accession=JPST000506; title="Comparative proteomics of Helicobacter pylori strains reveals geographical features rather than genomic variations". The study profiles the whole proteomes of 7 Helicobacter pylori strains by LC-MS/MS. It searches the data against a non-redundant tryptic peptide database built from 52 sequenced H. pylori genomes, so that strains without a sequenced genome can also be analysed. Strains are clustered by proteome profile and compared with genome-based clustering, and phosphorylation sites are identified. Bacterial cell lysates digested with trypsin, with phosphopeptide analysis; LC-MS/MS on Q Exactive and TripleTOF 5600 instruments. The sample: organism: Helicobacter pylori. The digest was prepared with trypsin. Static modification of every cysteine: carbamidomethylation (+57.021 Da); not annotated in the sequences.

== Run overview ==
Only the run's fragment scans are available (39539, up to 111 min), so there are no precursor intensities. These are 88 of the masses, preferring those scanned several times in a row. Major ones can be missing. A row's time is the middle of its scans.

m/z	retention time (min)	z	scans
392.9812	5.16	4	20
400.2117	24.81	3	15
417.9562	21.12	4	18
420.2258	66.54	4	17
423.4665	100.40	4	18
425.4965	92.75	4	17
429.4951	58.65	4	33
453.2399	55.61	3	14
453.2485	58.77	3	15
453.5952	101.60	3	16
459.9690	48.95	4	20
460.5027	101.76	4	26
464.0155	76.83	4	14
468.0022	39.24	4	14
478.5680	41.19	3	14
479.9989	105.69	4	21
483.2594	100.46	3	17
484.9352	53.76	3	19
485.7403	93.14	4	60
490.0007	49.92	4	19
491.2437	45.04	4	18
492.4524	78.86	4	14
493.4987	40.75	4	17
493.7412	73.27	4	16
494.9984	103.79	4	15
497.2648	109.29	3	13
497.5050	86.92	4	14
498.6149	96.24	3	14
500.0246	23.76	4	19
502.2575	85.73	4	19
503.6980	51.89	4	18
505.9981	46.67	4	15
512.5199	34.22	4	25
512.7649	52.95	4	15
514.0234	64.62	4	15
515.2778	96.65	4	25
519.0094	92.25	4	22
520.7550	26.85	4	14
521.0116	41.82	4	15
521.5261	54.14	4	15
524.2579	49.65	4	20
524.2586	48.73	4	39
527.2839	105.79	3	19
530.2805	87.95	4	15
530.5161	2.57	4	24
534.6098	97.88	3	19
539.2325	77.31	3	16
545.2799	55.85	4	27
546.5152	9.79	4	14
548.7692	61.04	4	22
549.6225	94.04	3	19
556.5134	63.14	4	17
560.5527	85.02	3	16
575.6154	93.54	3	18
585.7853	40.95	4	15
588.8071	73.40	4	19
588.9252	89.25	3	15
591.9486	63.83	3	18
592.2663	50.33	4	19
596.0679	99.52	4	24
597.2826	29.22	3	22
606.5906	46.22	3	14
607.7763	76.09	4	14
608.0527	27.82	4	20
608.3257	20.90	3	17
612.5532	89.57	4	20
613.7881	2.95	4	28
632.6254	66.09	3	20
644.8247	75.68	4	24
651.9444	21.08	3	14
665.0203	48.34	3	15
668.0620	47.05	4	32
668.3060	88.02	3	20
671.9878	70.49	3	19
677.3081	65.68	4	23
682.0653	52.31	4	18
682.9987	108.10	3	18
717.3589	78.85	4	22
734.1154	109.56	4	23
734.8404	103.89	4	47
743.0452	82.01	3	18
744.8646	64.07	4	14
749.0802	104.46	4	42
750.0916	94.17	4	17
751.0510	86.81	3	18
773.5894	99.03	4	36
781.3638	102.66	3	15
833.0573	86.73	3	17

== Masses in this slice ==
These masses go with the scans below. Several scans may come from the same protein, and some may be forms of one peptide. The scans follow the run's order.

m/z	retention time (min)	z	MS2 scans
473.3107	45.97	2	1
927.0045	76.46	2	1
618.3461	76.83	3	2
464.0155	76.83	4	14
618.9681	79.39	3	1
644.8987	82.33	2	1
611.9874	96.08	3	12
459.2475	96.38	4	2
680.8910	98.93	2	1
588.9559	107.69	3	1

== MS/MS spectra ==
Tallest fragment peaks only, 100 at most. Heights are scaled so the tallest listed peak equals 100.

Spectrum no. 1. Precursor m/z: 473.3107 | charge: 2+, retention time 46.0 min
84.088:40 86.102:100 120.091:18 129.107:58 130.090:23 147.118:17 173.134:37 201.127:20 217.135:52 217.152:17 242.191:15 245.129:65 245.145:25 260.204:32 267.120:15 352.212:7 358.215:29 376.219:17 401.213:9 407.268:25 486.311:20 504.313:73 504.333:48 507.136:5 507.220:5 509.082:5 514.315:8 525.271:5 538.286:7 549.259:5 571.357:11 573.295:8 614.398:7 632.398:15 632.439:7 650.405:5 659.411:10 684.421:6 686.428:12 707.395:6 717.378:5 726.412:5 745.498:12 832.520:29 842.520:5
Peptide matches:
1) LSLKPFLK 99%
Protein: Phosphoglycerate kinase (pgk, Q9ZJP1)
Labelled peaks: y4 at 504.313, a2 at 173.134, y2 at 260.204, int. PFL at 358.215, y7 at 832.520, y3 at 407.268, y1-17 at 130.090, y4-18 at 486.311, b2 at 201.127, y1 at 147.118, y2-18 at 242.191, y5 at 632.398, b6 at 686.428, y6 at 745.498

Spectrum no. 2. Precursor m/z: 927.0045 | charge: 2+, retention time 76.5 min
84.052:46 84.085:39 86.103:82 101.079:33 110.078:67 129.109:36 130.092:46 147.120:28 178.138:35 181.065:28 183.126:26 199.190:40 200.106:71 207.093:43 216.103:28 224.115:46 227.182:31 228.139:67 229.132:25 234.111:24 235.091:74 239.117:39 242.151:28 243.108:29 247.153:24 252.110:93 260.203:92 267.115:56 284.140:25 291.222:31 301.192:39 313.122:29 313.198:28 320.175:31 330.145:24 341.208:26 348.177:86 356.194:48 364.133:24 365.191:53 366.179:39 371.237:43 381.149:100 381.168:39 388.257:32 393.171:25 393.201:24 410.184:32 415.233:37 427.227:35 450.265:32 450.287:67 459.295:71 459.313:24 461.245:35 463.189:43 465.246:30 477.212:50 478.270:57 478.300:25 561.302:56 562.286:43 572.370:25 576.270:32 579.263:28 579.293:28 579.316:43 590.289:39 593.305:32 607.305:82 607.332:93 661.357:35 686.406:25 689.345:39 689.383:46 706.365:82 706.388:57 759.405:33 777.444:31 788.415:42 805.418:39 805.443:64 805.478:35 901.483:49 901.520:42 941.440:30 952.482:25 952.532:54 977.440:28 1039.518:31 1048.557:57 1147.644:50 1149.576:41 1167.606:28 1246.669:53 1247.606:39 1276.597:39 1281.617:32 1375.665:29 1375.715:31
Peptide matches:
1) LLNHEVVFSQNIAQLK 99%
Protein: Phosphoglycerate kinase (pgk, Q9ZJP1)
Labelled peaks: int. NHE at 381.149, b5 at 607.332, y2 at 260.203, y4 at 459.295, b7 at 805.443, b4 at 478.270, b6 at 706.388, y9 at 1048.557, b8 at 952.532, y11 at 1246.669, int. LNH at 365.191, y10 at 1147.644, int. QNI at 356.194, y3-17 at 371.237, a5 at 579.316, b7-17 at 788.415, y8 at 901.520, b10-18 at 1149.576, b5-17 at 590.289, int. HEV at 366.179, b6-17 at 689.345, y14-17^2 at 805.418, int. QNIA at 427.227, b4-17 at 461.245, b11 at 1281.617, y3 at 388.257, b2 at 227.182, a7 at 777.444, b9 at 1039.518, y12 at 1375.715, int. HEVV at 465.246, b10 at 1167.606, b3 at 341.208, y5 at 572.370, y6 at 686.406

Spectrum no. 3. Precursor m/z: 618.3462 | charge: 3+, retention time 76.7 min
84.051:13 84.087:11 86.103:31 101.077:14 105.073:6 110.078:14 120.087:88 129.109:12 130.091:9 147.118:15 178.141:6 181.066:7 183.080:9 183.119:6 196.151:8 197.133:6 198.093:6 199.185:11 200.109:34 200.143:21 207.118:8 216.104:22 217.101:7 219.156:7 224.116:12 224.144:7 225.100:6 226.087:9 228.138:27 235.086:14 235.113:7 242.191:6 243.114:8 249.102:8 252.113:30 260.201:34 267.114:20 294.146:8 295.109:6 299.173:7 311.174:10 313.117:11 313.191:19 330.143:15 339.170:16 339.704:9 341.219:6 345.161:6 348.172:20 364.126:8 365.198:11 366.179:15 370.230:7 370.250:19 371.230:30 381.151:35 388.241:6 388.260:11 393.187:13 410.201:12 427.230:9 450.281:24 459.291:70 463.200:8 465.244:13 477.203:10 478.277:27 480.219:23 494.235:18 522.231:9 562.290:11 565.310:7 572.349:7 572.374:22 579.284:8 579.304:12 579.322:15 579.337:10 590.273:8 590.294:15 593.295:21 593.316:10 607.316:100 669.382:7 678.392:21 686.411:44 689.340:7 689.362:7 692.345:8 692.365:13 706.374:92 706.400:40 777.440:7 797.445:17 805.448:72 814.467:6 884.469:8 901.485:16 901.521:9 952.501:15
The same neutral mass as scan 2, at another charge and at about the same time. Recurring here: scan 2's b6, b7, y2, y3, y4, y5, y6 and y8.
Peptide matches:
1) LLNHEVVFSQNIAQLK 99%
Protein: Phosphoglycerate kinase (pgk, Q9ZJP1)
Labelled peaks: b5 at 607.316, b7 at 805.448, y4 at 459.291, y6 at 686.411, b6 at 706.400, int. NHE at 381.151, y2 at 260.201, y3-17 at 371.230, b4 at 478.277, a4 at 450.281, int. NHEV at 480.219, y5 at 572.374, a6 at 678.392, int. HEV-18 at 348.172, y3-18 at 370.250, int. IAQ at 313.191, int. LNHE at 494.235, b14^2 at 797.445, a5 at 579.322, b8 at 952.501, int. HEV at 366.179, y1 at 147.118, int. SQN at 330.143, b5-17 at 590.294, int. HEVV at 465.244, y3 at 388.260, int. LNH at 365.198, a2 at 199.185, int. FSQN at 477.203, int. QNIA at 427.230, y8 at 901.521, y1-17 at 130.091, y8-17 at 884.469, y6-17 at 669.382, int. NIA at 299.173, y10-18^2 at 565.310, b6-17 at 689.362, y7 at 814.467, b3 at 341.219

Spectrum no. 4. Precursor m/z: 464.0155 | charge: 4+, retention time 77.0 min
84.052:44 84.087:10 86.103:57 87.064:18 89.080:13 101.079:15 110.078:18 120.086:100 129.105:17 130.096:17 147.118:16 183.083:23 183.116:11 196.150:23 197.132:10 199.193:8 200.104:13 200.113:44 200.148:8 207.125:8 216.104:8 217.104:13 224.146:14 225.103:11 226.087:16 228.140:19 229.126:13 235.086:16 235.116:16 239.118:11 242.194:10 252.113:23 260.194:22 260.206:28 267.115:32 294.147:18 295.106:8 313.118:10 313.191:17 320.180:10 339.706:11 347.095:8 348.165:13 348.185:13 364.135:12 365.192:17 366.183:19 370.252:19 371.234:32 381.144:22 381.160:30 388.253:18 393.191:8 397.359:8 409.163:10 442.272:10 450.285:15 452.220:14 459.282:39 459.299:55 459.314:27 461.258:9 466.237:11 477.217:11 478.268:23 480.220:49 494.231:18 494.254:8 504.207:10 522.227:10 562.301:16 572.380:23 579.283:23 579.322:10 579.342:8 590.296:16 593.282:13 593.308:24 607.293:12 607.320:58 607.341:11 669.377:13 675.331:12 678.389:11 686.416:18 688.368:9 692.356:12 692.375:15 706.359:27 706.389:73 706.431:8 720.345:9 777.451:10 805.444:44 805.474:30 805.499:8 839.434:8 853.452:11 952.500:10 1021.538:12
Same neutral mass as scan 3, in a different charge state and at about the same time. Recurring here: scan 3's b7, b8, y1, y2, y3, y4, y5 and y6.
Peptide matches:
1) LLNHEVVFSQNIAQLK 99%
Protein: Phosphoglycerate kinase (pgk, Q9ZJP1)
Labelled peaks: b6 at 706.389, b5 at 607.320, y4 at 459.299, int. NHEV at 480.220, b7 at 805.444, y3-17 at 371.234, b4 at 478.268, y5 at 572.380, y2 at 260.194, int. NHE at 381.144, int. LNHE at 494.231, y6 at 686.416, y3 at 388.253, int. LNH at 365.192, y1 at 147.118, b5-17 at 590.296, a4 at 450.285, y6-17 at 669.377, b9-18 at 1021.538, a6 at 678.389, b8 at 952.500, a5 at 579.322, a7 at 777.451, y4-17 at 442.272, y12^2 at 688.368, b4-17 at 461.258

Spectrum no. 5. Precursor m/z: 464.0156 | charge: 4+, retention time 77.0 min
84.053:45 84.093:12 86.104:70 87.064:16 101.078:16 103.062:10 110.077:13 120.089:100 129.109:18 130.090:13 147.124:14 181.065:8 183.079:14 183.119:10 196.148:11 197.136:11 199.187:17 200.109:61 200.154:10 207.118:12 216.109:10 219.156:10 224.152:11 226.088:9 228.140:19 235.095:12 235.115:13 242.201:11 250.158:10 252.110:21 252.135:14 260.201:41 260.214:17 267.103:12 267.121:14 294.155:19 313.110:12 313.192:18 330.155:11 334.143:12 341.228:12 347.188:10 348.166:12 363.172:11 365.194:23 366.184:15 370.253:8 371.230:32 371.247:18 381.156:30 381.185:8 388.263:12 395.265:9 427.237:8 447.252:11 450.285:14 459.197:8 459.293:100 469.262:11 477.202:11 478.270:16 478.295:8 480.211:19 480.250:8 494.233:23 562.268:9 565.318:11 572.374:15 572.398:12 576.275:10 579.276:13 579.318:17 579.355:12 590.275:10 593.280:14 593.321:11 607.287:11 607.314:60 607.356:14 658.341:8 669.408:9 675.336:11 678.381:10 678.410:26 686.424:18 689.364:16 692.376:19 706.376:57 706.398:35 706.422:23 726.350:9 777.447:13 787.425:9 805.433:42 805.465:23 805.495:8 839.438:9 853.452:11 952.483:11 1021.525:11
Same precursor as scan 4 and at about the same time. The peaks in common include scan 4's b4, b5, b6, y2, y3, y4, y5 and y6.
Peptide matches:
1) LLNHEVVFSQNIAQLK 99%
Protein: Phosphoglycerate kinase (pgk, Q9ZJP1)
Labelled peaks: y4 at 459.293, b5 at 607.314, y14-17^2 at 805.433, y2 at 260.201, b6 at 706.398, y3-17 at 371.230, int. NHE at 381.156, b7 at 805.465, int. LNH at 365.194, int. LNHE at 494.233, int. IAQ at 313.192, y6 at 686.424, a2 at 199.187, b4 at 478.270, b6-17 at 689.364, int. HEV at 366.184, y5 at 572.374, a4 at 450.285, y1-17 at 130.090, int. HEV-18 at 348.166, b3 at 341.228, y3 at 388.263, y10-18^2 at 565.318, b9-18 at 1021.525, int. FSQ at 363.172, b5-17 at 590.275, y6-17 at 669.408, b7-18 at 787.425, y3-18 at 370.253, int. QNIA at 427.237

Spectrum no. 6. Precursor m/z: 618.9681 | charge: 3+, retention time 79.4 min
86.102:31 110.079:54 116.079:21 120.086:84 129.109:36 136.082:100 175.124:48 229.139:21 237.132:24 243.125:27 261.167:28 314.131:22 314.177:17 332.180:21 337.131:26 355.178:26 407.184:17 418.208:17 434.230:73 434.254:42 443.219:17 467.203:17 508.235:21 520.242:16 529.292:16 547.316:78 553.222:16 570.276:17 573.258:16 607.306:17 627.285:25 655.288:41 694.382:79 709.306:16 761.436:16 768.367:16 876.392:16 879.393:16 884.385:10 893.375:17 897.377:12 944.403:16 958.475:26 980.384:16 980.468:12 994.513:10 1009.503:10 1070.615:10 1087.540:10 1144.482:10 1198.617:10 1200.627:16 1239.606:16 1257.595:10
Peptide matches:
1) STSNAHGIETYFLSTAR 90%
Protein: N-acetylmuramoyl-L-alanine amidase (BIZ48_03975, A0A1Q9J9N2)
Labelled peaks: y6 at 694.382, y5 at 547.316, y4 at 434.230, y1 at 175.124, b7 at 655.288, y8 at 958.475, a7 at 627.285, y2-17 at 229.139, y5-18 at 529.292, b9-18 at 879.393, y11-18 at 1239.606, b8 at 768.367, y10 at 1200.627, b10-18 at 980.468, b9 at 897.377, y9 at 1087.540, b11-17 at 1144.482

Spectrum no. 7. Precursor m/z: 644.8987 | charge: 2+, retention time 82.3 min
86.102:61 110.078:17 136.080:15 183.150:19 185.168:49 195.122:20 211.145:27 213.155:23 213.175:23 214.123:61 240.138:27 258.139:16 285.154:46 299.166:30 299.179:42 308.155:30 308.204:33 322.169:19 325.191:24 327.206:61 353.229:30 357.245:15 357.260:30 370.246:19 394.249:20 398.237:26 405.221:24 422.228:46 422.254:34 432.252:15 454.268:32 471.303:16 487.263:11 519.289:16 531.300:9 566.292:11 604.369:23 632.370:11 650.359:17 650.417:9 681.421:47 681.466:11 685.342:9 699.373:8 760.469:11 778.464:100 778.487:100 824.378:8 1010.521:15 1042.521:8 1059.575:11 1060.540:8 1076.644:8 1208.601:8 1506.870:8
Peptide matches:
1) IVNALPPLNPLK 99%
Protein: Ribosomal RNA small subunit methyltransferase A (rsmA, O25972)
Labelled peaks: y7 at 778.487, b3 at 327.206, a2 at 185.168, y6 at 681.421, int. VNA at 285.154, y4-17 at 454.268, int. NAL at 299.166, b4 at 398.237, int. PLN at 325.191, b2 at 213.155, a4 at 370.246, y4 at 471.303, int. PPLNP at 519.289, y3 at 357.245, int. PPLNPL at 632.370, y10 at 1076.644

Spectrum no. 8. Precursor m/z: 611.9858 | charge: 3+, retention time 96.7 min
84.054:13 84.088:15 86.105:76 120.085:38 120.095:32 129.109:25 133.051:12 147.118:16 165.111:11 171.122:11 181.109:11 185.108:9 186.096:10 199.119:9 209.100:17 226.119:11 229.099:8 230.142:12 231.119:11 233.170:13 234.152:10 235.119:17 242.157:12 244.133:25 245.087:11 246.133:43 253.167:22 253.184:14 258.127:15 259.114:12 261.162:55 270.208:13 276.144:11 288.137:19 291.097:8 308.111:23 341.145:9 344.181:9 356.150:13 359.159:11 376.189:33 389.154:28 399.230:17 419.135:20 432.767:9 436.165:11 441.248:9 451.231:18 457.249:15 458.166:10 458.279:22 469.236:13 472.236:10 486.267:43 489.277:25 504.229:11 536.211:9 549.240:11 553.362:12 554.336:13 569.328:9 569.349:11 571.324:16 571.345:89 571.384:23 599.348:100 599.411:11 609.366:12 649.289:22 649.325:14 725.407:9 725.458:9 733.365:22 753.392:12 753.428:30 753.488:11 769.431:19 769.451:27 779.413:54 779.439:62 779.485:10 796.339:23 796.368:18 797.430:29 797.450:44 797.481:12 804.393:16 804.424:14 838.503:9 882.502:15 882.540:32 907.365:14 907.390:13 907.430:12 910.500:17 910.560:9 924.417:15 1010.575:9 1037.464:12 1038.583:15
Peptide matches:
1) IRESLPTIQFCIDNK 99%
Protein: Phosphoglycerate kinase (pgk, Q9ZJP1)
Labelled peaks: b5 at 599.348, b7-18 at 779.439, y2 at 261.162, b7 at 797.450, b4 at 486.267, y3 at 376.189, a8 at 882.540, int. CID at 389.154, a7 at 769.451, y2-17 at 244.133, y4 at 489.277, b2-17 at 253.167, a4 at 458.279, y5 at 649.289, y6 at 796.368, b4-17^2 at 235.119, b3 at 399.230, y1 at 147.118, y7 at 924.417, b9 at 1038.583, y7-17 at 907.390, b4-17 at 469.236, int. QFC at 436.165, y3-17 at 359.159, y4-17 at 472.236, int. FCID at 536.211, b8 at 910.560

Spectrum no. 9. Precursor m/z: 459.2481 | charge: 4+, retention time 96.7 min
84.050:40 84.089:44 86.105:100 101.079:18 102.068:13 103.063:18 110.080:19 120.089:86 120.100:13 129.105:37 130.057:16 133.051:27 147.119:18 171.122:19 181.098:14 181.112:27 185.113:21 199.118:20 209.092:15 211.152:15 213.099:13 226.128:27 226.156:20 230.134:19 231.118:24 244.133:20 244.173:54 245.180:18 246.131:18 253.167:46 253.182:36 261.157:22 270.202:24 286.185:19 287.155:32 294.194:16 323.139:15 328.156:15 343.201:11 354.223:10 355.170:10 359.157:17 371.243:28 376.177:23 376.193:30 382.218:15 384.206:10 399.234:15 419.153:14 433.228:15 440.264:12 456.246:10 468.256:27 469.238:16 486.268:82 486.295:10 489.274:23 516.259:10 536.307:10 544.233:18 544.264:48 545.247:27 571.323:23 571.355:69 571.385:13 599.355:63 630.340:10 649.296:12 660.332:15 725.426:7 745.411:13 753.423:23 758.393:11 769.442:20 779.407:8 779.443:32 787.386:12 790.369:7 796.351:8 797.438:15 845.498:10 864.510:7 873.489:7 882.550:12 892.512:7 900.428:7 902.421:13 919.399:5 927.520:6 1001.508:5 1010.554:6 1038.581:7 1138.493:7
Same neutral mass as scan 8, at another charge and at about the same time. Shared peaks include scan 8's b4, b5, b7, b9, y2, y4, y5 and y6.
Peptide matches:
1) IRESLPTIQFCIDNK 99%
Protein: Phosphoglycerate kinase (pgk, Q9ZJP1)
Labelled peaks: b4 at 486.268, a5 at 571.355, b5 at 599.355, b2-17 at 253.167, y1-18 at 129.105, b7-18 at 779.443, a3 at 371.243, b4-18 at 468.256, b2 at 270.202, y3 at 376.177, y4 at 489.274, y2 at 261.157, y2-17 at 244.133, y3-17 at 359.157, b4-17 at 469.238, b3 at 399.234, b7 at 797.438, b3-17 at 382.218, y5 at 649.296, b13^2 at 787.386, int. TIQ at 343.201, y6 at 796.351, b8-18 at 892.512, b9 at 1038.581

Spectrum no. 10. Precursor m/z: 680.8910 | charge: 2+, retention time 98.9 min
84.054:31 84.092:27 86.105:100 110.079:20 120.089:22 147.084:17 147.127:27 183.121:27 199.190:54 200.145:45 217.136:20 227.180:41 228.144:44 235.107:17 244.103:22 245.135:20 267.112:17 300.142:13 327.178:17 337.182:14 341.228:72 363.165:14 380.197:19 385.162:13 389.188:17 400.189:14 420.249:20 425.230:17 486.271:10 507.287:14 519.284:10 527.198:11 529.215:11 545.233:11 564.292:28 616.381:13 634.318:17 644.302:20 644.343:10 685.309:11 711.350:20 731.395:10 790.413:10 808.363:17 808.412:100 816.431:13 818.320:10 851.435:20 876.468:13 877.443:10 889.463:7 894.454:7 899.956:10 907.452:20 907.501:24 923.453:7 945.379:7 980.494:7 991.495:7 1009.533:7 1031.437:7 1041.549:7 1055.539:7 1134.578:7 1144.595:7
Peptide matches:
1) IINIVPFGSSSVK 99%
Protein: N-acetylmuramoyl-L-alanine amidase (BIZ48_03975, A0A1Q9J9N2)
Labelled peaks: y8 at 808.412, b3 at 341.228, a2 at 199.190, b2 at 227.180, y6 at 564.292, y9 at 907.501, y4 at 420.249, y7 at 711.350, int. PFGS at 389.188, y5 at 507.287, y8-18 at 790.413, y9-18 at 889.463, y11 at 1134.578

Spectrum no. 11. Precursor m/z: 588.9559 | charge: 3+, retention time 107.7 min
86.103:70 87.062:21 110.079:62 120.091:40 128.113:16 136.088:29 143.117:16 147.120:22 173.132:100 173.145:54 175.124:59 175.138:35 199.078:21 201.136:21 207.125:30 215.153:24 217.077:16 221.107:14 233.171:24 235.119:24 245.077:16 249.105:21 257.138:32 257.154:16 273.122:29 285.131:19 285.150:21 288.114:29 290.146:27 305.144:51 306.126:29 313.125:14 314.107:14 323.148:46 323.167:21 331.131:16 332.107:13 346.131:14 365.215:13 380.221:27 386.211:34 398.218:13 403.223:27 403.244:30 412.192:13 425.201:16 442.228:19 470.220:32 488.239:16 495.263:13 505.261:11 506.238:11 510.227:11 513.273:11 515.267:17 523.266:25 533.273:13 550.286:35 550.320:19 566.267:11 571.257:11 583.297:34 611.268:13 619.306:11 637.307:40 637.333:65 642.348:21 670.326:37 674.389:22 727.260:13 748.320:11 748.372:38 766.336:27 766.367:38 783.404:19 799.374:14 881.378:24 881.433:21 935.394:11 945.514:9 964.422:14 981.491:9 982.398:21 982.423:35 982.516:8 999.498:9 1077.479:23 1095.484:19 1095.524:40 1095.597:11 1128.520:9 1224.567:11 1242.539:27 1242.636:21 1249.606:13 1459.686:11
Peptide matches:
1) SLGQHFLTDESFLDR 99%
Protein: Ribosomal RNA small subunit methyltransferase A (rsmA, O25972)
Labelled peaks: a2 at 173.132, y5 at 637.333, y1 at 175.124, int. GQH at 323.148, y9 at 1095.524, y6-18 at 748.372, y6 at 766.367, b6 at 670.326, y4 at 550.286, y8 at 982.423, precursor-17^3 at 583.297, b4 at 386.211, y2-17 at 273.122, y3 at 403.223, y2 at 290.146, b5 at 523.266, y7 at 881.378, y9-18 at 1077.479, y10 at 1242.636, b7 at 783.404, y8-18 at 964.422, y4-17 at 533.273, int. DES at 332.107, a5 at 495.263, int. HFL at 398.218, b5-17 at 506.238, y10-18 at 1224.567, b5-18 at 505.261, y5-18 at 619.306, b9-18 at 981.491, b9 at 999.498, b10 at 1128.520

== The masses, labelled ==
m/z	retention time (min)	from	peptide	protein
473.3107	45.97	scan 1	LSLKPFLK	pgk
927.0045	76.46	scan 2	LLNHEVVFSQNIAQLK	pgk
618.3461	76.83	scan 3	LLNHEVVFSQNIAQLK	pgk
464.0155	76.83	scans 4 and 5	LLNHEVVFSQNIAQLK	pgk
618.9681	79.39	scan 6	STSNAHGIETYFLSTAR	N-acetylmuramoyl-L-alanine amidase (A0A1Q9J9N2)
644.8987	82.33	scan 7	IVNALPPLNPLK	rsmA
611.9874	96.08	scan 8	IRESLPTIQFCIDNK	pgk
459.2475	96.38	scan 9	IRESLPTIQFCIDNK	pgk
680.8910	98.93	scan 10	IINIVPFGSSSVK	N-acetylmuramoyl-L-alanine amidase (A0A1Q9J9N2)
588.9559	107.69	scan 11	SLGQHFLTDESFLDR	rsmA

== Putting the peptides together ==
- Scans 1, 2, 3, 4, 5, 8 and 9: 3 peptides of Phosphoglycerate kinase (pgk, Q9ZJP1). These scans cover residues 46-60, 80-87 and 92-107 of its 402 residues.
- Scans 6 and 10: 2 peptides of N-acetylmuramoyl-L-alanine amidase (BIZ48_03975, A0A1Q9J9N2). These scans cover residues 24-36 and 323-339 of its 462 residues.
- Scans 7 and 11: 2 peptides of Ribosomal RNA small subunit methyltransferase A (rsmA, O25972). These scans cover residues 7-33 of its 271 residues.